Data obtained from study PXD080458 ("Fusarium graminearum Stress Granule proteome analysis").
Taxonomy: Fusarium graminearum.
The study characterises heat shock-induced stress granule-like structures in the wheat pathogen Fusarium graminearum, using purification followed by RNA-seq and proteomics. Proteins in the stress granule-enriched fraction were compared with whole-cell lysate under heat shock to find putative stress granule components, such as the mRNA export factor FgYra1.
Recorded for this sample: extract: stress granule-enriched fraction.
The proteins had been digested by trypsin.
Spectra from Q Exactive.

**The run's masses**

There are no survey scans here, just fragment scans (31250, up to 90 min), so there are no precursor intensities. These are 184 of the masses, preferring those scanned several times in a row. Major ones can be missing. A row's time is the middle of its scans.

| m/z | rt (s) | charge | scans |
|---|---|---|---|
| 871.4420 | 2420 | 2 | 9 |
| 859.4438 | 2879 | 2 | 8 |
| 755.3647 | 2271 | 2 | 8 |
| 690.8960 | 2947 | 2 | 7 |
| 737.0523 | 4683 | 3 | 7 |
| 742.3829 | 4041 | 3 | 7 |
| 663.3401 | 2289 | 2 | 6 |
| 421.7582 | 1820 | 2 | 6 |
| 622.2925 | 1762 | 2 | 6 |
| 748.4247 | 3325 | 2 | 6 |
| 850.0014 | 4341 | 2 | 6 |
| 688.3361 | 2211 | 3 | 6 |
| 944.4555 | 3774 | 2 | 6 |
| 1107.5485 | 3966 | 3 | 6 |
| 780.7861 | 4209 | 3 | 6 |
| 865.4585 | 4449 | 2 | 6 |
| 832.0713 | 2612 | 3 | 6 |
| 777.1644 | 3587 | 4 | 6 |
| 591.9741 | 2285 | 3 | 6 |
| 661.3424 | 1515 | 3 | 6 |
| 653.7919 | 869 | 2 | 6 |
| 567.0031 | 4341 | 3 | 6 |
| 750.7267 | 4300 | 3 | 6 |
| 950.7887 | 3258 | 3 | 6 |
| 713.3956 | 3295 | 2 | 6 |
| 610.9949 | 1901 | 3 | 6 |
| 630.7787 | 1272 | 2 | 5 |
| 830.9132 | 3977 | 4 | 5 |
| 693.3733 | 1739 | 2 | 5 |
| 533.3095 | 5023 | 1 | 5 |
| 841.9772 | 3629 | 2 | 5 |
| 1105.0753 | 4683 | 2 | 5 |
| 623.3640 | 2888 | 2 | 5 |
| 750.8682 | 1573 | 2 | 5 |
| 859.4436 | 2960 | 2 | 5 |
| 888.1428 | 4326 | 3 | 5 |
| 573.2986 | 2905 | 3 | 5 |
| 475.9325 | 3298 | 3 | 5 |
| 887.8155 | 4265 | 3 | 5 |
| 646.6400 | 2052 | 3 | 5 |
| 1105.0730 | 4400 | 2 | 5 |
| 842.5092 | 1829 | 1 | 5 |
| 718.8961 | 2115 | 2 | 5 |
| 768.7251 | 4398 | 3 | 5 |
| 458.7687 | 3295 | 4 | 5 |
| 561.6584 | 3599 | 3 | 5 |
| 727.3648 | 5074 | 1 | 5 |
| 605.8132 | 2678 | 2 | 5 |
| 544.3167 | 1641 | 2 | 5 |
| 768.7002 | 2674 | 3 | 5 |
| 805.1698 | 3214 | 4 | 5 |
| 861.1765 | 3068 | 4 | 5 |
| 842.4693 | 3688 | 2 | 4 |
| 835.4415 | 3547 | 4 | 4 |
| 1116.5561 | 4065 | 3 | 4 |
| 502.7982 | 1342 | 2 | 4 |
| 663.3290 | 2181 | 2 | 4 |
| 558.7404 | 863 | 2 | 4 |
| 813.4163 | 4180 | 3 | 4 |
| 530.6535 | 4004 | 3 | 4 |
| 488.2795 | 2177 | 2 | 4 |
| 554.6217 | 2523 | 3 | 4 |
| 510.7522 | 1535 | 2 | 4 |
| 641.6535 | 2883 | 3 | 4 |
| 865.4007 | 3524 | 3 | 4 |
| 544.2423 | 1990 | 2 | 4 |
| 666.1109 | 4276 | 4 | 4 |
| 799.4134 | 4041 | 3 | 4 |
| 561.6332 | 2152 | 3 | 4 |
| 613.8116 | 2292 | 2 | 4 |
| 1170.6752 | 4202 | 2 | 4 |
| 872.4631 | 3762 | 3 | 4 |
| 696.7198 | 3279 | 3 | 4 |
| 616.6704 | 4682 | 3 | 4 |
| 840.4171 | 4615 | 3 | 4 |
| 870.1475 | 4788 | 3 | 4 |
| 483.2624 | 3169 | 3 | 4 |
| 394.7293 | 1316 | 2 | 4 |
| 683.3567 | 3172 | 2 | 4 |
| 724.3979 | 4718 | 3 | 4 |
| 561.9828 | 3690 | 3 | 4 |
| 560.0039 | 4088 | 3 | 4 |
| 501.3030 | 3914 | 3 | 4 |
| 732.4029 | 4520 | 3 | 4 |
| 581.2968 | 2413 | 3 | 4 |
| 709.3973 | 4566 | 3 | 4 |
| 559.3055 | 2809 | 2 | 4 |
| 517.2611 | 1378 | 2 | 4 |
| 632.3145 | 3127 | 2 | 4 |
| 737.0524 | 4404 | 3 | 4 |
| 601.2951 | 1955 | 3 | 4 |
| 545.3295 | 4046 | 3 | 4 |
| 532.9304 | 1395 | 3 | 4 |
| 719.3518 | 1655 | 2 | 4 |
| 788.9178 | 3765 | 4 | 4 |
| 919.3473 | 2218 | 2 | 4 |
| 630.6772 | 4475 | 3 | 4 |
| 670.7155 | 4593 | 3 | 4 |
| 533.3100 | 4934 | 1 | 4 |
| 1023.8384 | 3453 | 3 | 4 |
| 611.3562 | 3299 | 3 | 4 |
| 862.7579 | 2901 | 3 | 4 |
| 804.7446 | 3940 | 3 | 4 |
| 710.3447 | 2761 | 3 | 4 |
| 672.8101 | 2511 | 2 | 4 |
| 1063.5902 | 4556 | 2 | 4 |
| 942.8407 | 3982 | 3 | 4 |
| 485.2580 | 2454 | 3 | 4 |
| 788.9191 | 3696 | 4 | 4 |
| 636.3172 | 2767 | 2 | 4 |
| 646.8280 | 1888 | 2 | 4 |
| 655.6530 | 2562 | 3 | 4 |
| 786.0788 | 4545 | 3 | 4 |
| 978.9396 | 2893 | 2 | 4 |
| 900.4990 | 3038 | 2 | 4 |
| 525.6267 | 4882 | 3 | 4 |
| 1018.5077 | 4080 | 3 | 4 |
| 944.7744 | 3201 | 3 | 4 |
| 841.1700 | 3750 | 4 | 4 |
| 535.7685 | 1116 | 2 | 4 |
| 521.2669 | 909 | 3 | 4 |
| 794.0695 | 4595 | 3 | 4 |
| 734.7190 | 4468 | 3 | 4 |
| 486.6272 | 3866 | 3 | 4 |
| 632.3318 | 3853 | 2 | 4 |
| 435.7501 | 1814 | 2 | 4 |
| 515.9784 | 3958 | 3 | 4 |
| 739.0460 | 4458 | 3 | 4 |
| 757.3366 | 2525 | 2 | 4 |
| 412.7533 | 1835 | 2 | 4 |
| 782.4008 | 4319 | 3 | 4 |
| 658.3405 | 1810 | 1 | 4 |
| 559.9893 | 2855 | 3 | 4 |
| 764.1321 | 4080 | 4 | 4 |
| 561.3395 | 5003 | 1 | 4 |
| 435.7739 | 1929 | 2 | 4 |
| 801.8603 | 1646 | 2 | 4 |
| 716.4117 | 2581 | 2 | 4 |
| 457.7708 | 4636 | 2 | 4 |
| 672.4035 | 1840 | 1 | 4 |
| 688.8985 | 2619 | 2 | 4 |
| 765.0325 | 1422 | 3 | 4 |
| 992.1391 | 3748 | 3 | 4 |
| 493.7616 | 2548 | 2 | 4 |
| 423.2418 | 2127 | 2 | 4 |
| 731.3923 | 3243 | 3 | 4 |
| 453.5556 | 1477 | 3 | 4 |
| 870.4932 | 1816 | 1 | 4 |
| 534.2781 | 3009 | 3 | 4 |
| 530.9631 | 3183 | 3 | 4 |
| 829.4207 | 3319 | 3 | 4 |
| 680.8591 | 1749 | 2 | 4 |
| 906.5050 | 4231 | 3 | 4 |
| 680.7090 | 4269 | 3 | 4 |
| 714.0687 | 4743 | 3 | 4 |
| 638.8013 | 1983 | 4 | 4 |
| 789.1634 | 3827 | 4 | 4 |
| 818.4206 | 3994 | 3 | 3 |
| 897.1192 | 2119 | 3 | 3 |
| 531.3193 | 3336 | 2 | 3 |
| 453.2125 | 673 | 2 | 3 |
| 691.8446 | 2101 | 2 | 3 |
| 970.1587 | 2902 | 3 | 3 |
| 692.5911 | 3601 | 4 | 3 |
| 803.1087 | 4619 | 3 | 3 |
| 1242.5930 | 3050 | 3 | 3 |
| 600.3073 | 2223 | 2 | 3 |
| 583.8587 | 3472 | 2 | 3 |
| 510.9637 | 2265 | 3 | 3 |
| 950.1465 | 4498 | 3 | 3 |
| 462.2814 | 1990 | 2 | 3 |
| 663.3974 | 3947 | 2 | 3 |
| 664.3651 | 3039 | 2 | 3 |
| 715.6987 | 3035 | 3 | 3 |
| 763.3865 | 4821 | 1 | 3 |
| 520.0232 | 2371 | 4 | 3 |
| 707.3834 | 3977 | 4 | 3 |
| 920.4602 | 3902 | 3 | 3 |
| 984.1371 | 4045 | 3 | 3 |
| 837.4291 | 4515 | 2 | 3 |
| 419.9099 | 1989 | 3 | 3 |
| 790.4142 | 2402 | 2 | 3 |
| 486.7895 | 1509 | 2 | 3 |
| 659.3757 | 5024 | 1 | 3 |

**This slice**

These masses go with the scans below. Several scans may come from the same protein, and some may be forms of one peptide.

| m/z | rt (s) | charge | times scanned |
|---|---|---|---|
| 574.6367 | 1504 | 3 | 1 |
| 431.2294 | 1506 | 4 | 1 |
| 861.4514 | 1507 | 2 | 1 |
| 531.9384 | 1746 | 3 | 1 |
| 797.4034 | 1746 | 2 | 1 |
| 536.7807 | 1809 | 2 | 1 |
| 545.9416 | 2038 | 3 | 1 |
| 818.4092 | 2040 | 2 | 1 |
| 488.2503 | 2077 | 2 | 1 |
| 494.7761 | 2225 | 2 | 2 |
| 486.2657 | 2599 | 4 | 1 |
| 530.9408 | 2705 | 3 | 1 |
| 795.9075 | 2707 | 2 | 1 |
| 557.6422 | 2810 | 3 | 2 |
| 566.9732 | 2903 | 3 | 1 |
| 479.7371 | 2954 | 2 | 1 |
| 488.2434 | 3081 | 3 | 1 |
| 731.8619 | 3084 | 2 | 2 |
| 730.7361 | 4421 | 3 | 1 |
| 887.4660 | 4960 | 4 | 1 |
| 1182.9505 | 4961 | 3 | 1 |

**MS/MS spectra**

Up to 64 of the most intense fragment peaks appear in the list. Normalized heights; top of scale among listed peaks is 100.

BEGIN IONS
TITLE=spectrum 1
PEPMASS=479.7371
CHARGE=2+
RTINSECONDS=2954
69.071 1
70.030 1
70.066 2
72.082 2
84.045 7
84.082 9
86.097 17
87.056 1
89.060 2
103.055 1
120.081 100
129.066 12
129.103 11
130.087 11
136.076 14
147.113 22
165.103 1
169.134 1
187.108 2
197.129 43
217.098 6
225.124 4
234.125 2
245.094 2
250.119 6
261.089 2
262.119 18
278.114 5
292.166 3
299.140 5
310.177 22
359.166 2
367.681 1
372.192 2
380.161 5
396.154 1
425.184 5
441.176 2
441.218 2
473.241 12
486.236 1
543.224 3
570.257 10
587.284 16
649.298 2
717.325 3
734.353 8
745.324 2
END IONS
Leading candidate: [Gln->pyro-Glu]-QIFNYYK [very high]
Ions assigned:
84.05 → a1+
84.08 → Imm-K-NH3
86.10 → Imm-L/I
87.06 → Imm-N
120.08 → Imm-F
129.10 → y1-H2O+
130.09 → y1-NH3+
136.08 → Imm-Y
147.11 → y1+
197.13 → a2+
225.12 → b2+
234.13 → int FN-CO
250.12 → int NY-CO
262.12 → int FN
278.11 → int NY
292.17 → y2-H2O+
310.18 → y2+
359.17 → y5-NH3++
367.68 → y5++
372.19 → b3+
425.18 → int FNY
441.18 → int NYY
473.24 → y3+
486.24 → b4+
570.26 → y4-NH3+
587.28 → y4+
649.30 → b5+
717.33 → y5-NH3+
734.35 → y5+

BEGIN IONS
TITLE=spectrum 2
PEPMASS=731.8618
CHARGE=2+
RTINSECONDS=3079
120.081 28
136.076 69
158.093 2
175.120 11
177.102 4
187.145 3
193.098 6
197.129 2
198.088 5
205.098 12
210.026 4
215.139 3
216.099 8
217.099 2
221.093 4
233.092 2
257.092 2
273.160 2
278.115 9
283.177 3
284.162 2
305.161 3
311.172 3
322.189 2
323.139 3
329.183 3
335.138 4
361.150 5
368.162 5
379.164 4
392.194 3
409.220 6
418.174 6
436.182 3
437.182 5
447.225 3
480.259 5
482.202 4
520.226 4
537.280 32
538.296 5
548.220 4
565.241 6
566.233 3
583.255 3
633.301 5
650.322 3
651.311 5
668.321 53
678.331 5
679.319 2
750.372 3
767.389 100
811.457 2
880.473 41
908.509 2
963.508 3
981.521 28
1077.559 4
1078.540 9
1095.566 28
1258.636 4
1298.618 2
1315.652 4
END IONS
Leading candidate: FGYNTIVMGASFR [very high]
Ions assigned:
120.08 → Imm-F
136.08 → Imm-Y
158.09 → y1-NH3+
175.12 → y1+
177.10 → a2+
187.15 → int TI-CO
193.10 → int GY-CO
197.13 → int TI-H2O
198.09 → int NT-H2O
205.10 → b2+
215.14 → int TI
216.10 → int NT
221.09 → int GY
278.12 → int YN
305.16 → y2-NH3+
311.17 → int NTI-H2O
322.19 → y2+
329.18 → int NTI
335.14 → int GYN
361.15 → int YNT-H2O
368.16 → b3+
379.16 → int YNT
392.19 → y3-NH3+
409.22 → y3+
436.18 → int GYNT
480.26 → y4+
482.20 → b4+
537.28 → y5+
565.24 → b5-H2O+
583.26 → b5+
668.32 → y6+
678.33 → b6-H2O+
767.39 → y7+
880.47 → y8+
963.51 → y9-H2O+
981.52 → y9+
1077.56 → y10-H2O+
1078.54 → y10-NH3+
1095.57 → y10+
1258.64 → y11+
1298.62 → y12-NH3+
1315.65 → y12+

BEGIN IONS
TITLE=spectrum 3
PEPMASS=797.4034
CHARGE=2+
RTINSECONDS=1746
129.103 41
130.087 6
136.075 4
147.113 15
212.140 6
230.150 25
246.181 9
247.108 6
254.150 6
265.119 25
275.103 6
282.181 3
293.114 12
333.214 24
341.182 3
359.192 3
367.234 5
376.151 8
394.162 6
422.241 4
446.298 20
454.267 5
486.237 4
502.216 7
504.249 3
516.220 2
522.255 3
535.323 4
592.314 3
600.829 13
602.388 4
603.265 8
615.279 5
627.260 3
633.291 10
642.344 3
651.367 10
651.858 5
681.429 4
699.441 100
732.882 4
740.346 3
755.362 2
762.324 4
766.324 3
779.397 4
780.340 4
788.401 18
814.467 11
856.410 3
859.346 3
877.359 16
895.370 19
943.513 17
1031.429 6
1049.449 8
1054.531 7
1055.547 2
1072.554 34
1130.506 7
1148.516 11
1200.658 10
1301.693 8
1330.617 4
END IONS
Leading candidate: EYTKEEDPGVLSVK [very high]
Ions assigned:
129.10 → y1-H2O+
130.09 → y1-NH3+
136.08 → Imm-Y
147.11 → y1+
212.14 → int TK-H2O
230.15 → int TK
246.18 → y2+
254.15 → int PGV
265.12 → a2+
275.10 → b2-H2O+
293.11 → b2+
333.21 → y3+
341.18 → int TKE-H2O
359.19 → int TKE
367.23 → int PGVL
376.15 → b3-H2O+
394.16 → b3+
446.30 → y4+
454.27 → int PGVLS
502.22 → int KEED
504.25 → b4-H2O+
516.22 → b9-H2O++
522.26 → b4+
592.31 → y11-NH3++
600.83 → y11++
602.39 → y6+
633.29 → b5-H2O+
642.34 → y12-H2O++
681.43 → y7-H2O+
699.44 → y7+
732.88 → y13++
780.34 → b6+
788.40 → precursor-H2O++
814.47 → y8+
877.36 → b7-H2O+
895.37 → b7+
943.51 → y9+
1031.43 → b9-H2O+
1049.45 → b9+
1072.55 → y10+
1130.51 → b10-H2O+
1148.52 → b10+
1200.66 → y11+
1301.69 → y12+
1330.62 → b12-H2O+

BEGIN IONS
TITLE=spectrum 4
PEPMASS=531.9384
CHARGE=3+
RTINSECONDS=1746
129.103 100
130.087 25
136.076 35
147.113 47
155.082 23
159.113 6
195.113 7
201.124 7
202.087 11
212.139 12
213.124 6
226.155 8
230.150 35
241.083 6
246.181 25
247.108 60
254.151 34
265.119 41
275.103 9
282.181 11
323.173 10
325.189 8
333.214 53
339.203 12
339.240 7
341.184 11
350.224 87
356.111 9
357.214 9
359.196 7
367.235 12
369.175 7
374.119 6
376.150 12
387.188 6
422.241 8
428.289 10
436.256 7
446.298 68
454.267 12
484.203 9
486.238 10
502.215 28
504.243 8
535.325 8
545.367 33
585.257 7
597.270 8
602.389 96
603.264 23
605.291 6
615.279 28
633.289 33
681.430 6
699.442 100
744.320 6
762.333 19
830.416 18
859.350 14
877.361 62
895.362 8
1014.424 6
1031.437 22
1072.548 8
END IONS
The same neutral mass as scan 3, in a different charge state and at about the same time. Recurring here: scan 3's b7+, y1+, y2+, y3+, y4+, y6+, y7+ and y10+.
Leading candidate: EYTKEEDPGVLSVK [very high]
Ions assigned:
129.10 → y1-H2O+
130.09 → y1-NH3+
136.08 → Imm-Y
147.11 → y1+
155.08 → int PG
201.12 → int LS
212.14 → int TK-H2O
230.15 → int TK
246.18 → y2+
254.15 → int PGV
265.12 → a2+
275.10 → b2-H2O+
333.21 → y3+
341.18 → int TKE-H2O
350.22 → y7++
356.11 → int EED-H2O
357.21 → int GVLS
359.20 → int TKE
367.24 → int PGVL
369.18 → int DPGV
374.12 → int EED
376.15 → b3-H2O+
387.19 → int KEE
428.29 → y4-H2O+
446.30 → y4+
454.27 → int PGVLS
502.22 → int KEED
504.24 → b4-H2O+
545.37 → y5+
602.39 → y6+
633.29 → b5-H2O+
681.43 → y7-H2O+
699.44 → y7+
762.33 → b6-H2O+
877.36 → b7-H2O+
895.36 → b7+
1031.44 → b9-H2O+
1072.55 → y10+

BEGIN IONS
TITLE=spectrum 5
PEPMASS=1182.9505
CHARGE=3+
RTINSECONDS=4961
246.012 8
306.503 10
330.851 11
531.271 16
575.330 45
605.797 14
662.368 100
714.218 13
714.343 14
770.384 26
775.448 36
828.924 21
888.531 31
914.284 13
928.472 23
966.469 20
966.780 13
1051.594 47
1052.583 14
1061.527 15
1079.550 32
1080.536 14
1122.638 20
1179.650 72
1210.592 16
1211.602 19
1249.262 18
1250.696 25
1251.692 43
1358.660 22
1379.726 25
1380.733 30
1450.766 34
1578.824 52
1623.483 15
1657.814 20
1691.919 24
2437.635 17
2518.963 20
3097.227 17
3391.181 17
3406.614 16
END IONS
Leading candidate: DHGINTNLTLMFSLVQAIGAAEAGAYLISPFVGR [high]
Ions assigned:
531.27 → b10-H2O++
575.33 → y5+
605.80 → b11++
662.37 → y6+
714.34 → b13-NH3++
770.38 → b14-H2O++
775.45 → y7+
828.92 → b15++
888.53 → y8+
928.47 → b17++
966.47 → b9+
1051.59 → y9+
1061.53 → b10-H2O+
1079.55 → b10+
1122.64 → y10+
1179.65 → y11+
1210.59 → b11+
1211.60 → b11+ 13C
1250.70 → y12+
1379.73 → y13+
1380.73 → y13+ 13C
1450.77 → y14+
1578.82 → y16+
1691.92 → y17+

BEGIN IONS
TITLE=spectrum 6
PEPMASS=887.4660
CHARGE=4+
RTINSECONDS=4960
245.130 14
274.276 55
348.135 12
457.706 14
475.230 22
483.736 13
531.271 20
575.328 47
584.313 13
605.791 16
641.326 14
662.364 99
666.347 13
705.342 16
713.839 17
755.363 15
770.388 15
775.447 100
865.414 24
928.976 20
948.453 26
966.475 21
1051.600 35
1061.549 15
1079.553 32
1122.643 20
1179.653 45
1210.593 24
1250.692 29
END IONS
The same neutral mass as scan 5, in a different charge state and at about the same time. Recurring here: that scan's b11++, y5+, y6+, y7+, y9+, y10+, y11+ and y12+.
Leading candidate: DHGINTNLTLMFSLVQAIGAAEAGAYLISPFVGR [high]
Ions assigned:
245.13 → int LM
475.23 → b9-NH3++
483.74 → b9++
531.27 → b10-H2O++
575.33 → y5+
605.79 → b11++
662.36 → y6+
713.84 → b13-H2O++
770.39 → b14-H2O++
775.45 → y7+
865.41 → b8+
948.45 → b9-H2O+
966.48 → b9+
1051.60 → y9+
1061.55 → b10-H2O+
1079.55 → b10+
1122.64 → y10+
1179.65 → y11+
1210.59 → b11+
1250.69 → y12+

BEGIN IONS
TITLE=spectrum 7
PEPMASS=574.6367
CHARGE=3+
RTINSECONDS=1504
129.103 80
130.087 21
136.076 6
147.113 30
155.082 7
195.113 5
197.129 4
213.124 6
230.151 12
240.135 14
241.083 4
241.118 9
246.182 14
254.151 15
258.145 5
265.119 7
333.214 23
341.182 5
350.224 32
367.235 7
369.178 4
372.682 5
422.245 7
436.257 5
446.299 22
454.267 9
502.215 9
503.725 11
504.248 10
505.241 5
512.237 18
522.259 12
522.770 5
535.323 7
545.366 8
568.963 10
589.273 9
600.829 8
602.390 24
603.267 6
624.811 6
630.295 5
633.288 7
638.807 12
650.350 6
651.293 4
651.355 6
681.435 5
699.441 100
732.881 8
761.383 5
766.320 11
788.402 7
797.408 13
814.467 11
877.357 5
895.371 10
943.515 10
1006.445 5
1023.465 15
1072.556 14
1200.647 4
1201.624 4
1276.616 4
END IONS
Against scan 4, this peptide measures about 128.09 Da heavier. The peaks in common include scan 4's y2+, y3+, y4+, y5+, y6+, y7+, y7++ and y10+. Shifted by that mass: scan 4's b7+ to 1023.47 (b8+ here).
Leading candidate: KEYTKEEDPGVLSVK [very high]
Ions assigned:
129.10 → y1-H2O+
130.09 → y1-NH3+
136.08 → Imm-Y
147.11 → y1+
155.08 → int PG
230.15 → a2+
240.14 → b2-H2O+
241.12 → b2-NH3+
246.18 → y2+
254.15 → int PGV
258.15 → b2+
265.12 → int YT
333.21 → y3+
350.22 → y7++
367.24 → int PGVL
369.18 → int DPGV
446.30 → y4+
454.27 → int PGVLS
502.22 → int KEED
503.73 → b8-NH3++
504.25 → b4-H2O+
512.24 → b8++
522.26 → b4+
545.37 → y5+
568.96 → precursor-NH3+++
589.27 → b10++
600.83 → y11++
602.39 → y6+
630.30 → b11-NH3++
638.81 → b11++
650.35 → b5+
651.36 → y12++
681.44 → y7-H2O+
699.44 → y7+
732.88 → y13++
761.38 → b6-H2O+
788.40 → b14++
797.41 → y14++
814.47 → y8+
943.52 → y9+
1006.45 → b8-NH3+
1023.47 → b8+
1072.56 → y10+
1200.65 → y11+
1276.62 → b11+

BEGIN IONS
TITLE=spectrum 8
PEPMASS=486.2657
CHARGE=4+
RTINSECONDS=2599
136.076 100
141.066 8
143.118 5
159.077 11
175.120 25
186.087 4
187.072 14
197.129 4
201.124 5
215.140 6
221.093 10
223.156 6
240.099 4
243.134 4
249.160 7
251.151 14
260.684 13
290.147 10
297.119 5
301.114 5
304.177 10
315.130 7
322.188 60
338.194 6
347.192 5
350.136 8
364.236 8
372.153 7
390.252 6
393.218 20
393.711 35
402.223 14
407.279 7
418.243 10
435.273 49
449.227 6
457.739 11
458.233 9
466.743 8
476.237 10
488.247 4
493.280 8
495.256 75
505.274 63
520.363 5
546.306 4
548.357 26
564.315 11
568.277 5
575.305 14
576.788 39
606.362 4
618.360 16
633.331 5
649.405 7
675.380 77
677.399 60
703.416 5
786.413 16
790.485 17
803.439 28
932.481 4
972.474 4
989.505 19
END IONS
Leading candidate: ALHLIELYGEQGISKDR [very high]
Ions assigned:
136.08 → Imm-Y
159.08 → int GE-CO
175.12 → y1+
186.09 → int QG
187.07 → int GE
201.12 → int IS
215.14 → int IE-CO
221.09 → int YG
223.16 → int LH-CO
243.13 → int IE
251.15 → int LH
290.15 → y2+
297.12 → int GEQ-H2O
304.18 → b3-H2O+
315.13 → int GEQ
322.19 → b3+
338.19 → y6++
350.14 → int YGE
364.24 → int LHL
372.15 → int GEQG
393.22 → y7-H2O++
393.71 → y7-NH3++
402.22 → y7++
407.28 → a4+
418.24 → y3+
435.27 → b4+
457.74 → y8-H2O++
458.23 → y8-NH3++
466.74 → y8++
488.25 → y4-NH3+
493.28 → int HLIE
495.26 → y9++
505.27 → y4+
520.36 → a5+
548.36 → b5+
568.28 → y10-NH3++
576.79 → y10++
618.36 → y5+
633.33 → y11++
649.41 → a6+
675.38 → y6+
677.40 → b6+
786.41 → y7-NH3+
790.49 → b7+
803.44 → y7+
932.48 → y8+
972.47 → y9-NH3+
989.51 → y9+

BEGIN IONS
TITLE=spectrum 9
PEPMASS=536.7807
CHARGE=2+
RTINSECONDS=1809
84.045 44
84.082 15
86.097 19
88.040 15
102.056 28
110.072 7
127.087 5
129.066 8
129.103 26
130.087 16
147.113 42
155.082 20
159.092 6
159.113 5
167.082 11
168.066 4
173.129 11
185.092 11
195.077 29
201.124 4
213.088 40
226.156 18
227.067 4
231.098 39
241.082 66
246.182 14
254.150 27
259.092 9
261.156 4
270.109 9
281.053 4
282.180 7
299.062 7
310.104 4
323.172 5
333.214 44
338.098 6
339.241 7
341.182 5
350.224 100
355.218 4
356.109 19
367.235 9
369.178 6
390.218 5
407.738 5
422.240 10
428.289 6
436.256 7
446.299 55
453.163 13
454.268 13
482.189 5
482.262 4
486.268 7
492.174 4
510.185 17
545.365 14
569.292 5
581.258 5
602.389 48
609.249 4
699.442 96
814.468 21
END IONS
Relative to scan 3, this peptide measures about 521.25 Da lighter. The peaks in common include scan 3's y1+, y2+, y3+, y4+, y6+, y7+ and y8+. Shifted by that mass: scan 3's b6+ to 259.09 (b2+ here).
Leading candidate: EEDPGVLSVK [very high]
Ions assigned:
84.05 → Imm-E-H2O
84.08 → Imm-K-NH3
86.10 → Imm-L/I
88.04 → Imm-D
102.06 → a1+
127.09 → int PG-CO
129.10 → y1-H2O+
130.09 → y1-NH3+
147.11 → y1+
155.08 → int PG
173.13 → int LS-CO
185.09 → int DP-CO
201.12 → int LS
213.09 → int DP
231.10 → a2+
241.08 → b2-H2O+
246.18 → y2+
254.15 → int PGV
259.09 → b2+
270.11 → int DPG
333.21 → y3+
350.22 → y7++
356.11 → b3-H2O+
367.24 → int PGVL
369.18 → int DPGV
407.74 → y8++
428.29 → y4-H2O+
446.30 → y4+
453.16 → b4-H2O+
454.27 → int PGVLS
510.19 → b5-H2O+
545.37 → y5+
602.39 → y6+
609.25 → b6-H2O+
699.44 → y7+
814.47 → y8+

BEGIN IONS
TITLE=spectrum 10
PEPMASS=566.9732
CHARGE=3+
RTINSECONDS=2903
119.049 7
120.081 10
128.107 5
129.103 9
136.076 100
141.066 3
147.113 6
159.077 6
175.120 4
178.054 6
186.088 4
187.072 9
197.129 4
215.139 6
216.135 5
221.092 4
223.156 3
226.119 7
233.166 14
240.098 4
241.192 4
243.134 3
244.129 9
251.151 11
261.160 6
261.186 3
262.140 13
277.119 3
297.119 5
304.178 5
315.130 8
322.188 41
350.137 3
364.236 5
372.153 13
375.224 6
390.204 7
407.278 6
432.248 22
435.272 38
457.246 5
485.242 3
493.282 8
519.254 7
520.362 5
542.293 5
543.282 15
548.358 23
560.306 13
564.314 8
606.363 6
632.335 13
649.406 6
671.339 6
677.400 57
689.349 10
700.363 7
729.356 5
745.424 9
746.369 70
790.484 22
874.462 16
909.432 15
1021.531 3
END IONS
Relative to scan 8, the neutral mass is about 243.14 Da lighter. The peaks in common include that scan's b3+, b4+, b5+, b6+ and b7+. Shifted by that mass: that scan's y4+ to 262.14 (y2+ here), y5+ to 375.22 (y3+ here), y6+ to 432.25 (y4+ here), y7+ to 560.31 (y5+ here), y8+ to 689.35 (y6+ here).
Leading candidate: ALHLIELYGEQGIS[Formyl]K [high]
Ions assigned:
129.10 → y1-H2O+
136.08 → Imm-Y
147.11 → y1+
159.08 → int GE-CO
186.09 → int QG
187.07 → int GE
215.14 → int IE-CO
221.09 → int YG
223.16 → int LH-CO
243.13 → int IE
244.13 → y2-H2O+
251.15 → int LH
262.14 → y2+
297.12 → int GEQ-H2O
304.18 → b3-H2O+
315.13 → int GEQ
322.19 → b3+
350.14 → int YGE
364.24 → int LHL
372.15 → int GEQG
375.22 → y3+
407.28 → a4+
432.25 → y4+
435.27 → b4+
493.28 → int HLIE
520.36 → a5+
542.29 → y5-H2O+
543.28 → y5-NH3+
548.36 → b5+
560.31 → y5+
649.41 → a6+
671.34 → y6-H2O+
677.40 → b6+
689.35 → y6+
746.37 → y7+
790.48 → b7+
909.43 → y8+

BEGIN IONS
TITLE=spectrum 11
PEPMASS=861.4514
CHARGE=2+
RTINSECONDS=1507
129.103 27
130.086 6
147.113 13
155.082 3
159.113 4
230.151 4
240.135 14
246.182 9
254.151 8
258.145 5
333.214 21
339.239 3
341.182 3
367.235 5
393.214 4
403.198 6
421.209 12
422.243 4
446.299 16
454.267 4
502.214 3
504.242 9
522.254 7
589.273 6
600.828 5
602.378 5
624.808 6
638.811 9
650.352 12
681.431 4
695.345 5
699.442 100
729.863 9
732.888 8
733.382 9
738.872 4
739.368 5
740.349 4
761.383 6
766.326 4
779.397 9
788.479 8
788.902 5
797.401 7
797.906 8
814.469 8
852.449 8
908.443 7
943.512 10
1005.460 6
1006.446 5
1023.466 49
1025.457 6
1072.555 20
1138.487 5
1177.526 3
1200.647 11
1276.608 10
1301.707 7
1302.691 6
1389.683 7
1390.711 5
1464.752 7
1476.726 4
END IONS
Same neutral mass as scan 7, at another charge and at about the same time. The peaks in common include that scan's y7+, y8+, y9+, y10+, y11+, y11++, y13++ and y14++.
Leading candidate: KEYTKEEDPGVLSVK [very high]
Ions assigned:
129.10 → y1-H2O+
130.09 → y1-NH3+
147.11 → y1+
155.08 → int PG
230.15 → a2+
240.14 → b2-H2O+
246.18 → y2+
254.15 → int PGV
258.15 → b2+
333.21 → y3+
367.24 → int PGVL
393.21 → a3+
403.20 → b3-H2O+
421.21 → b3+
446.30 → y4+
454.27 → int PGVLS
502.21 → int KEED
504.24 → b4-H2O+
522.25 → b4+
589.27 → b10++
600.83 → y11++
638.81 → b11++
650.35 → b5+
681.43 → y7-H2O+
695.35 → b12++
699.44 → y7+
729.86 → b13-H2O++
732.89 → y13++
738.87 → b13++
739.37 → b13++ 13C
761.38 → b6-H2O+
779.40 → b6+
797.40 → y14++
797.91 → y14++ 13C
814.47 → y8+
852.45 → precursor-H2O++
908.44 → b7+
943.51 → y9+
1005.46 → b8-H2O+
1006.45 → b8-NH3+
1023.47 → b8+
1072.56 → y10+
1200.65 → y11+
1276.61 → b11+
1301.71 → y12+
1389.68 → b12+
1464.75 → y13+
1476.73 → b13+

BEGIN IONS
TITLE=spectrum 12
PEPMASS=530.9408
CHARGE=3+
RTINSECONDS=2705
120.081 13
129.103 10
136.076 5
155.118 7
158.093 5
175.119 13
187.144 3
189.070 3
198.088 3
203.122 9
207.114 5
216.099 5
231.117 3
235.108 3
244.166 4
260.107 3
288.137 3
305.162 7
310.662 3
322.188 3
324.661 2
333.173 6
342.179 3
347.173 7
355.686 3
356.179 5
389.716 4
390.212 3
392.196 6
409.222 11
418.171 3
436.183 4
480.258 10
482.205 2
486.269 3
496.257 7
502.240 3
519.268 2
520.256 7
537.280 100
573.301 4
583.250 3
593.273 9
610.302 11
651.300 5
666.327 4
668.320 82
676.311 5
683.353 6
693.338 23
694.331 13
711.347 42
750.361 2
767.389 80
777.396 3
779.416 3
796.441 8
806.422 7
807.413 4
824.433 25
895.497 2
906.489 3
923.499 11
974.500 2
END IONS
Against scan 2, this peptide measures about 128.09 Da heavier. Recurring here: scan 2's y1+, y2+, y3+, y4+, y5+, y6+ and y7+. Shifted by that mass: that scan's b3+ to 496.26 (b4+ here), b4+ to 610.30 (b5+ here), b5+ to 711.35 (b6+ here).
Leading candidate: KFGYNTIVMGASFR [very high]
Ions assigned:
120.08 → Imm-F
136.08 → Imm-Y
158.09 → y1-NH3+
175.12 → y1+
189.07 → int MG
198.09 → int NT-H2O
203.12 → int VM-CO
207.11 → int SF-CO
216.10 → int NT
231.12 → int VM
235.11 → int SF
260.11 → int MGA
288.14 → int VMG
305.16 → y2-NH3+
322.19 → y2+
347.17 → b6-H2O++
356.18 → b6++
392.20 → y3-NH3+
409.22 → y3+
436.18 → int GYNT
480.26 → y4+
482.21 → int FGYN
496.26 → b4+
519.27 → y5-H2O+
520.26 → y5-NH3+
537.28 → y5+
593.27 → b5-NH3+
610.30 → b5+
651.30 → y6-NH3+
668.32 → y6+
683.35 → a6+
693.34 → b6-H2O+
711.35 → b6+
750.36 → y7-NH3+
767.39 → y7+
796.44 → a7+
806.42 → b7-H2O+
807.41 → b7-NH3+
824.43 → b7+
923.50 → b8+

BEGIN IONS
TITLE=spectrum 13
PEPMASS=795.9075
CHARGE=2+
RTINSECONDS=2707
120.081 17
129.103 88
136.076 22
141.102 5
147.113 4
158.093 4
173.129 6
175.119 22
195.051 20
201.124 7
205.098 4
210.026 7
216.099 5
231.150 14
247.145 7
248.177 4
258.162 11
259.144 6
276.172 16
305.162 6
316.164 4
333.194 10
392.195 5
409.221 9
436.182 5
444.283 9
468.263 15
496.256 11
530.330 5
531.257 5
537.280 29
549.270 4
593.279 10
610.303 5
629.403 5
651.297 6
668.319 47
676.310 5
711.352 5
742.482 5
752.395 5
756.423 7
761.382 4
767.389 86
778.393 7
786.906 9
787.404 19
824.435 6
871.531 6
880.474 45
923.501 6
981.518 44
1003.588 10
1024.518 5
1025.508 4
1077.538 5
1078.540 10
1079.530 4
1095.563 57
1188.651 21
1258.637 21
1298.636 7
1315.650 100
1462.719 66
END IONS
Same neutral mass as scan 12, in a different charge state and at about the same time. The peaks in common include that scan's b6+, b7+, b8+, y1+, y3+, y5+, y6+ and y7+.
Leading candidate: KFGYNTIVMGASFR [very high]
Ions assigned:
120.08 → Imm-F
136.08 → Imm-Y
158.09 → y1-NH3+
175.12 → y1+
205.10 → int FG
216.10 → int NT
248.18 → a2+
258.16 → b2-H2O+
259.14 → b2-NH3+
276.17 → b2+
305.16 → y2-NH3+
316.16 → b3-NH3+
333.19 → b3+
392.20 → y3-NH3+
409.22 → y3+
436.18 → int GYNT
468.26 → a4+
496.26 → b4+
537.28 → y5+
593.28 → b5-NH3+
610.30 → b5+
651.30 → y6-NH3+
668.32 → y6+
711.35 → b6+
767.39 → y7+
786.91 → precursor-H2O++
787.40 → precursor-NH3++
824.44 → b7+
880.47 → y8+
923.50 → b8+
981.52 → y9+
1078.54 → y10-NH3+
1095.56 → y10+
1258.64 → y11+
1315.65 → y12+
1462.72 → y13+

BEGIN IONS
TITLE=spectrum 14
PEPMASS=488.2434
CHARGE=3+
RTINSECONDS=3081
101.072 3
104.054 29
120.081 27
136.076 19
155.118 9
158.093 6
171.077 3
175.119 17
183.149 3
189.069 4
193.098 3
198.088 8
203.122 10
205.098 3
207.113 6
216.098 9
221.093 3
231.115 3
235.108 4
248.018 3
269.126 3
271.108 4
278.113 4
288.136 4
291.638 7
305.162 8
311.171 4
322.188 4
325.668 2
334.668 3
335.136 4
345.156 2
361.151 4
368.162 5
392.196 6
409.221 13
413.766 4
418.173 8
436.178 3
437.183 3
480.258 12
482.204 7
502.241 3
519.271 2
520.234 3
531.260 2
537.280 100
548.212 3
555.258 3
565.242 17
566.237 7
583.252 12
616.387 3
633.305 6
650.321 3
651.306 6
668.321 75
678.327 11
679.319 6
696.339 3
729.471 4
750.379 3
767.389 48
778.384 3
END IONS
Same neutral mass as scan 2, at another charge and at about the same time. The peaks in common include that scan's b5+, y1+, y2+, y3+, y4+, y5+, y6+ and y7+.
Leading candidate: FGYNTIVMGASFR [very high]
Ions assigned:
104.05 → Imm-M
120.08 → Imm-F
136.08 → Imm-Y
158.09 → y1-NH3+
175.12 → y1+
189.07 → int MG
193.10 → int GY-CO
198.09 → int NT-H2O
203.12 → int VM-CO
205.10 → b2+
207.11 → int SF-CO
216.10 → int NT
221.09 → int GY
231.12 → int VM
235.11 → int SF
278.11 → int YN
288.14 → int VMG
305.16 → y2-NH3+
322.19 → y2+
334.67 → y6++
335.14 → int GYN
368.16 → b3+
392.20 → y3-NH3+
409.22 → y3+
480.26 → y4+
482.20 → b4+
519.27 → y5-H2O+
537.28 → y5+
555.26 → a5+
565.24 → b5-H2O+
583.25 → b5+
668.32 → y6+
678.33 → b6-H2O+
696.34 → b6+
767.39 → y7+
778.38 → b7-NH3+

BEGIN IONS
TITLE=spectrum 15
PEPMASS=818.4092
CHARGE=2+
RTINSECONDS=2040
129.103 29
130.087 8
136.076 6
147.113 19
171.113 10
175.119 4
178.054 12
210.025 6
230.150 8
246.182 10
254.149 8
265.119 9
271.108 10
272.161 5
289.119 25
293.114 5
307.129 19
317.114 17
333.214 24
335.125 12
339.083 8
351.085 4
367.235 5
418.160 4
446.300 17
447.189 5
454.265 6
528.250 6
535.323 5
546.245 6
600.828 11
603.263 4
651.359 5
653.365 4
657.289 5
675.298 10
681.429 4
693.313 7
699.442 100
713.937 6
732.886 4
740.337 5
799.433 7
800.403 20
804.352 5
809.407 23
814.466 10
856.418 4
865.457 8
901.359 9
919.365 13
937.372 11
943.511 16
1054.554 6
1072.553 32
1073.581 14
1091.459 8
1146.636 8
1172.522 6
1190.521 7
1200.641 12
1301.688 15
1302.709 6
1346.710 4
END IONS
Compared with scan 4, the neutral mass is about 42.01 Da heavier. Shared peaks include that scan's y1+, y2+, y3+, y4+, y7+ and y10+. Moved by the same mass: scan 4's b7+ to 937.37.
Leading candidate: [Acetyl]-EYTKEEDPGVLSVK [moderate]
Ions assigned:
129.10 → y1-H2O+
130.09 → y1-NH3+
136.08 → Imm-Y
147.11 → y1+
230.15 → int TK
246.18 → y2+
254.15 → int PGV
265.12 → int YT
307.13 → a2+
317.11 → b2-H2O+
333.21 → y3+
335.13 → b2+
367.24 → int PGVL
418.16 → b3-H2O+
446.30 → y4+
454.27 → int PGVLS
600.83 → y11++
651.36 → y12++
675.30 → b5-H2O+
681.43 → y7-H2O+
693.31 → b5+
699.44 → y7+
732.89 → y13++
804.35 → b6-H2O+
809.41 → precursor-H2O++
814.47 → y8+
919.37 → b7-H2O+
937.37 → b7+
943.51 → y9+
1054.55 → y10-H2O+
1072.55 → y10+
1091.46 → b9+
1172.52 → b10-H2O+
1190.52 → b10+
1200.64 → y11+
1301.69 → y12+

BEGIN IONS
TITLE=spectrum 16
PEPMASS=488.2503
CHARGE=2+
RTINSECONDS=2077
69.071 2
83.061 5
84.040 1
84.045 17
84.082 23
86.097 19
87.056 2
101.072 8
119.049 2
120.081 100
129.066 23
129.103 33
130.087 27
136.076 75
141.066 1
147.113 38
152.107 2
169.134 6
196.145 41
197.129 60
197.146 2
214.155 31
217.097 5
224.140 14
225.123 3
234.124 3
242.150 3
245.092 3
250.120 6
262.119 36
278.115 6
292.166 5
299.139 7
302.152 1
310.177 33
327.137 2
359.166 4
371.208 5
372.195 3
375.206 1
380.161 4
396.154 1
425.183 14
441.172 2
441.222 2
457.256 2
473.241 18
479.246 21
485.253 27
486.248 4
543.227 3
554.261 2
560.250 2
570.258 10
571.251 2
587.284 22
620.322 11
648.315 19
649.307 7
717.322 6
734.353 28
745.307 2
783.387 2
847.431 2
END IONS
Relative to scan 1, the neutral mass is about 17.03 Da heavier. Recurring here: scan 1's y1+, y2+, y3+, y4+ and y5+. Shifted by that mass: that scan's b2+ to 242.15.
Leading candidate: QIFNYYK [very high]
Ions assigned:
84.05 → Imm-Q-NH3
84.08 → Imm-K-NH3
86.10 → Imm-L/I
87.06 → Imm-N
101.07 → a1+
120.08 → Imm-F
129.10 → y1-H2O+
130.09 → y1-NH3+
136.08 → Imm-Y
147.11 → y1+
214.16 → a2+
224.14 → b2-H2O+
225.12 → b2-NH3+
234.12 → int FN-CO
242.15 → b2+
250.12 → int NY-CO
262.12 → int FN
278.12 → int NY
292.17 → y2-H2O+
299.14 → int YY-CO
310.18 → y2+
327.14 → int YY
359.17 → y5-NH3++
371.21 → b3-H2O+
372.20 → b3-NH3+
375.21 → int IFN
425.18 → int FNY
473.24 → y3+
479.25 → precursor-H2O++
485.25 → b4-H2O+
570.26 → y4-NH3+
587.28 → y4+
648.32 → b5-H2O+
717.32 → y5-NH3+
734.35 → y5+
847.43 → y6+

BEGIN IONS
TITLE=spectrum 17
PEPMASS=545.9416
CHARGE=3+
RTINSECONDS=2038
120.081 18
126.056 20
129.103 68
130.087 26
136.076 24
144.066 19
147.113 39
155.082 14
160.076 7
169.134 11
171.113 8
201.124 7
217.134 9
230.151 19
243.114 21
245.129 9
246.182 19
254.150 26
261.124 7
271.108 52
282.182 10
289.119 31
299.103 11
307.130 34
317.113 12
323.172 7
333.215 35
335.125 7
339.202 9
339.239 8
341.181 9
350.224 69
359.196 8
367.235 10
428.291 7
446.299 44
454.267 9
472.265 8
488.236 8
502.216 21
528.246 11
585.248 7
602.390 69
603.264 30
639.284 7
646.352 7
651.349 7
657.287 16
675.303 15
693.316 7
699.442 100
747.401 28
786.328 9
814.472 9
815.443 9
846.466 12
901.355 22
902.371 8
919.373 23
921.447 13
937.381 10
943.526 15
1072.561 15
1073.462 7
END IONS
Compared with scan 4, the neutral mass is about 42.01 Da heavier. The peaks in common include that scan's y1+, y2+, y3+, y4+, y6+, y7+, y7++ and y10+. Shifted by that mass: scan 4's b7+ to 937.38.
Leading candidate: [Acetyl]-EYTKEEDPGVLSVK [moderate]
Ions assigned:
129.10 → y1-H2O+
130.09 → y1-NH3+
136.08 → Imm-Y
144.07 → a1+
147.11 → y1+
155.08 → int PG
201.12 → int LS
230.15 → int TK
246.18 → y2+
254.15 → int PGV
307.13 → a2+
317.11 → b2-H2O+
333.22 → y3+
335.13 → b2+
341.18 → int TKE-H2O
350.22 → y7++
359.20 → int TKE
367.24 → int PGVL
428.29 → y4-H2O+
446.30 → y4+
454.27 → int PGVLS
472.27 → y9++
488.24 → int TKEE
502.22 → int KEED
602.39 → y6+
651.35 → y12++
675.30 → b5-H2O+
693.32 → b5+
699.44 → y7+
814.47 → y8+
919.37 → b7-H2O+
937.38 → b7+
1072.56 → y10+

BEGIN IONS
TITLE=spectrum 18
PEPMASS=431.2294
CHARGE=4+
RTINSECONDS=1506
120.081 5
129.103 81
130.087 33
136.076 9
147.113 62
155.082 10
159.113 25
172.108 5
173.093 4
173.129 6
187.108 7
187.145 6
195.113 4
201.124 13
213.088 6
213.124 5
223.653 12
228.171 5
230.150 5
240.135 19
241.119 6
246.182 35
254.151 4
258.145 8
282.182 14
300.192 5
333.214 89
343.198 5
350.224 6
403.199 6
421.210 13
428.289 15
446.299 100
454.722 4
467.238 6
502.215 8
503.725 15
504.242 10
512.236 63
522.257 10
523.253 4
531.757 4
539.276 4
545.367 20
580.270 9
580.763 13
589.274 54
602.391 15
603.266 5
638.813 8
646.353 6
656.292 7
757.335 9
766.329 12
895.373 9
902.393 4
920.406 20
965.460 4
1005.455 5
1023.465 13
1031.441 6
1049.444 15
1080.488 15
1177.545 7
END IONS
The same neutral mass as scan 7, in a different charge state and at about the same time. The peaks in common include scan 7's b11++, y1+, y2+, y3+, y4+, y5+, y6+ and y7++.
Leading candidate: KEYTKEEDPGVLSVK [very high]
Ions assigned:
129.10 → y1-H2O+
130.09 → y1-NH3+
136.08 → Imm-Y
147.11 → y1+
155.08 → int PG
159.11 → int SV-CO
173.13 → int LS-CO
187.11 → int SV
201.12 → int LS
213.09 → int DP
223.65 → y4++
228.17 → y2-H2O+
230.15 → a2+
240.14 → b2-H2O+
241.12 → b2-NH3+
246.18 → y2+
254.15 → int PGV
258.15 → b2+
282.18 → int VLS-H2O
300.19 → int VLS
333.21 → y3+
350.22 → y7++
403.20 → b3-H2O+
421.21 → b3+
428.29 → y4-H2O+
446.30 → y4+
454.72 → b7++
502.22 → int KEED
503.73 → b8-NH3++
504.24 → b4-H2O+
512.24 → b8++
522.26 → b4+
545.37 → y5+
580.27 → b10-H2O++
580.76 → b10-NH3++
589.27 → b10++
602.39 → y6+
638.81 → b11++
1005.46 → b8-H2O+
1023.47 → b8+
1177.55 → b10+

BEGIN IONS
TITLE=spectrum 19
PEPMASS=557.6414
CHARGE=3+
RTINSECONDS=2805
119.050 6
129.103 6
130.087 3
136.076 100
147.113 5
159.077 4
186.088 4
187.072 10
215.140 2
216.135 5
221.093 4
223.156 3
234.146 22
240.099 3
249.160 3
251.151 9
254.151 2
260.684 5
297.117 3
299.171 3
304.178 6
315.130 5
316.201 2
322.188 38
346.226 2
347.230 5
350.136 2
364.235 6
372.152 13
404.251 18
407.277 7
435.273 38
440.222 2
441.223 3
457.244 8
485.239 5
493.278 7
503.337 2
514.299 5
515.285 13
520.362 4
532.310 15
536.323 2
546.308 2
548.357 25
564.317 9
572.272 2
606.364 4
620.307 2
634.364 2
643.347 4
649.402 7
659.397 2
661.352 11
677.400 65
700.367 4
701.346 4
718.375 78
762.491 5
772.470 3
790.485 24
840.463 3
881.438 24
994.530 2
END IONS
Compared with scan 10, the neutral mass is about 28.00 Da lighter. Shared peaks include scan 10's b3+, b4+, b5+, b6+, b7+ and y1+. Shifted by that mass: scan 10's y2+ to 234.15, y3+ to 347.23, y4+ to 404.25, y5+ to 532.31, y6+ to 661.35.
Leading candidate: ALHLIELYGEQGISK [very high]
Ions assigned:
129.10 → y1-H2O+
130.09 → y1-NH3+
136.08 → Imm-Y
147.11 → y1+
159.08 → int GE-CO
186.09 → int QG
187.07 → int GE
216.14 → y2-H2O+
221.09 → int YG
223.16 → int LH-CO
234.15 → y2+
251.15 → int LH
297.12 → int GEQ-H2O
299.17 → int QGI
304.18 → b3-H2O+
315.13 → int GEQ
322.19 → b3+
347.23 → y3+
350.14 → int YGE
364.24 → int LHL
372.15 → int GEQG
404.25 → y4+
407.28 → a4+
435.27 → b4+
441.22 → y8++
493.28 → int HLIE
514.30 → y5-H2O+
515.29 → y5-NH3+
520.36 → a5+
532.31 → y5+
548.36 → b5+
643.35 → y6-H2O+
649.40 → a6+
661.35 → y6+
677.40 → b6+
700.37 → y7-H2O+
701.35 → y7-NH3+
718.38 → y7+
762.49 → a7+
772.47 → b7-H2O+
790.49 → b7+
881.44 → y8+
994.53 → y9+

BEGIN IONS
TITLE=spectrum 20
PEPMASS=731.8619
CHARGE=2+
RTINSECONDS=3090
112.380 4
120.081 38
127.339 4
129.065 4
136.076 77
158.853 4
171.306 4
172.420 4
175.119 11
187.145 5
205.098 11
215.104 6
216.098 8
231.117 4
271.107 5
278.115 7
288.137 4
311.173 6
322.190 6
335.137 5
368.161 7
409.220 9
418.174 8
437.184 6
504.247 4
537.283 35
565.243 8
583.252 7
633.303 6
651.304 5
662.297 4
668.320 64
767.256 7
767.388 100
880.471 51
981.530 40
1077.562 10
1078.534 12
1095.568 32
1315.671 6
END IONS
Same precursor as scan 2 and at about the same time. Shared peaks include scan 2's y2+, y3+, y5+, y6+, y7+, y8+, y9+ and y10+.
Leading candidate: FGYNTIVMGASFR [very high]
Ions assigned:
120.08 → Imm-F
129.07 → int GA
136.08 → Imm-Y
175.12 → y1+
205.10 → b2+
216.10 → int NT
231.12 → int VM
278.12 → int YN
288.14 → int VMG
322.19 → y2+
335.14 → int GYN
368.16 → b3+
409.22 → y3+
537.28 → y5+
565.24 → b5-H2O+
583.25 → b5+
668.32 → y6+
767.39 → y7+
880.47 → y8+
981.53 → y9+
1077.56 → y10-H2O+
1078.53 → y10-NH3+
1095.57 → y10+

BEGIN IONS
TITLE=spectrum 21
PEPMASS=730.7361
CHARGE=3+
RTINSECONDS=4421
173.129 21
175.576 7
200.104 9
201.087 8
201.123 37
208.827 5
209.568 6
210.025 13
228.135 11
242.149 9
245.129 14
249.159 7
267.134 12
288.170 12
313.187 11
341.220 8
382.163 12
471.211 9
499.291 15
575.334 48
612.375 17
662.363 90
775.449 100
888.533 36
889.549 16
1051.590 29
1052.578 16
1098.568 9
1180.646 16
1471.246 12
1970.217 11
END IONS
Against scan 5, this peptide measures about 1356.64 Da lighter. The peaks in common include scan 5's y5+, y6+, y7+, y8+ and y9+.
Leading candidate: SLVQAIGAAEAGAYLISPFVGR [high]
Ions assigned:
173.13 → a2+
200.10 → int QA
201.09 → int AE
201.12 → b2+
228.14 → int VQ
242.15 → int AIG
245.13 → int PF
288.17 → y5++
313.19 → int QAI
341.22 → int LVQ
499.29 → b5+
575.33 → y5+
612.38 → b6+
662.36 → y6+
775.45 → y7+
888.53 → y8+
1051.59 → y9+

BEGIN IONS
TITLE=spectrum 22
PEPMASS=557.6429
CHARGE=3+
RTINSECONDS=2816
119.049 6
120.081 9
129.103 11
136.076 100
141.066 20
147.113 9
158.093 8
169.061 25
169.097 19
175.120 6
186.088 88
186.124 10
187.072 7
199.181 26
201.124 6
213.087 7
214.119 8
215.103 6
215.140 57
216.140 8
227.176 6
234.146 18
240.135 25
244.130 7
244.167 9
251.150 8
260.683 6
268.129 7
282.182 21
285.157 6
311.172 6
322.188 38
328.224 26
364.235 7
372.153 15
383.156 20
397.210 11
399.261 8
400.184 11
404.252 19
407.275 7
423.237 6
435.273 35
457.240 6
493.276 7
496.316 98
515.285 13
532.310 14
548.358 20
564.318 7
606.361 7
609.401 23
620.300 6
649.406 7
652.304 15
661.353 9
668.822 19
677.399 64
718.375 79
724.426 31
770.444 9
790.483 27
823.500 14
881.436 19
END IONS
The same precursor as scan 19 and at about the same time. Shared peaks include scan 19's b7+, y1+, y2+, y4+, y5+, y6+, y7+ and y8+.
Leading candidate: ALHLIELYGEQGISK [very high]
Ions assigned:
129.10 → y1-H2O+
136.08 → Imm-Y
147.11 → y1+
234.15 → y2+
322.19 → b3+
364.24 → int LHL
372.15 → int GEQG
404.25 → y4+
407.28 → a4+
435.27 → b4+
493.28 → int HLIE
515.29 → y5-NH3+
532.31 → y5+
548.36 → b5+
649.41 → a6+
661.35 → y6+
677.40 → b6+
718.38 → y7+
790.48 → b7+
881.44 → y8+

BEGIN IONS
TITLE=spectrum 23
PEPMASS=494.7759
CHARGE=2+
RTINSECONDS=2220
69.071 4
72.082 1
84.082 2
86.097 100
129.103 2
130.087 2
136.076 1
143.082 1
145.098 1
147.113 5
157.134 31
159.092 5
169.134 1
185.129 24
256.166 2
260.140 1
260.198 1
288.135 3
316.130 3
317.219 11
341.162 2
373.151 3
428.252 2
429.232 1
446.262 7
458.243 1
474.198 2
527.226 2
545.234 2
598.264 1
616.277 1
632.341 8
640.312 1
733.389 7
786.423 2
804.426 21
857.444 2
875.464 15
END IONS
Leading candidate: IAATWEGIK [very high]
Ions assigned:
84.08 → Imm-K-NH3
86.10 → Imm-L/I
129.10 → y1-H2O+
130.09 → y1-NH3+
143.08 → int AA
147.11 → y1+
157.13 → a2+
159.09 → Imm-W
185.13 → b2+
256.17 → b3+
260.14 → int TW-CO
260.20 → y2+
288.14 → int TW
316.13 → int WE
317.22 → y3+
373.15 → int WEG
428.25 → y4-H2O+
429.23 → y4-NH3+
446.26 → y4+
474.20 → int TWEG
632.34 → y5+
733.39 → y6+
786.42 → y7-H2O+
804.43 → y7+
875.46 → y8+

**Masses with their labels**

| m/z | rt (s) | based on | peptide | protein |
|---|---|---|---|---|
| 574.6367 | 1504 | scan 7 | KEYTKEEDPGVLSVK | Transaldolase (A0A098DDY0) |
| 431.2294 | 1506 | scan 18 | KEYTKEEDPGVLSVK | Transaldolase (A0A098DDY0) |
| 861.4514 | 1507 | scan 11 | KEYTKEEDPGVLSVK | Transaldolase (A0A098DDY0) |
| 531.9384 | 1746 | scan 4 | EYTKEEDPGVLSVK | Transaldolase (A0A098DDY0) |
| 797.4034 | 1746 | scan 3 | EYTKEEDPGVLSVK | Transaldolase (A0A098DDY0) |
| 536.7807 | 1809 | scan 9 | EEDPGVLSVK | Transaldolase (A0A098DDY0) |
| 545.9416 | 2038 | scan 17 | [Acetyl]-EYTKEEDPGVLSVK (uncertain) | Transaldolase (A0A098DDY0), if the peptide is right |
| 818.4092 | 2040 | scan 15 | [Acetyl]-EYTKEEDPGVLSVK (uncertain) | Transaldolase (A0A098DDY0), if the peptide is right |
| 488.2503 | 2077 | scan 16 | QIFNYYK | Transaldolase (A0A098DDY0) |
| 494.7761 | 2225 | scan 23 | IAATWEGIK | Transaldolase (A0A098DDY0) |
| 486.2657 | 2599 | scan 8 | ALHLIELYGEQGISKDR | Transaldolase (A0A098DDY0) |
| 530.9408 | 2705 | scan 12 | KFGYNTIVMGASFR | Transaldolase (A0A098DDY0) |
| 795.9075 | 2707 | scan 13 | KFGYNTIVMGASFR | Transaldolase (A0A098DDY0) |
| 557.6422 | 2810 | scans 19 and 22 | ALHLIELYGEQGISK | Transaldolase (A0A098DDY0) |
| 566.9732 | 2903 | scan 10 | ALHLIELYGEQGIS[Formyl]K | Transaldolase (A0A098DDY0) |
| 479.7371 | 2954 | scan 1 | [Gln->pyro-Glu]-QIFNYYK | Transaldolase (A0A098DDY0) |
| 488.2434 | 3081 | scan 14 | FGYNTIVMGASFR | Transaldolase (A0A098DDY0) |
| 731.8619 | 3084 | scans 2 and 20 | FGYNTIVMGASFR | Transaldolase (A0A098DDY0) |
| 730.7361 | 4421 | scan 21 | SLVQAIGAAEAGAYLISPFVGR | Transaldolase (A0A098DDY0) |
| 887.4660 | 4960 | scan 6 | DHGINTNLTLMFSLVQAIGAAEAGAYLISPFVGR | Transaldolase (A0A098DDY0) |
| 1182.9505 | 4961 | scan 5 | DHGINTNLTLMFSLVQAIGAAEAGAYLISPFVGR | Transaldolase (A0A098DDY0) |

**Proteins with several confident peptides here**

- Scans 1, 2, 3, 4, 5, 6, 7, 8, 9, 10, 11, 12, 13, 14, 16, 18, 19, 20, 21, 22 and 23: 11 peptides of Transaldolase (FG08723.1, A0A098DDY0, Gibberella zeae). These scans cover residues 183-199, 204-212, 220-253 and 264-299 of its 393 residues. Scans 15 and 17 may belong here too.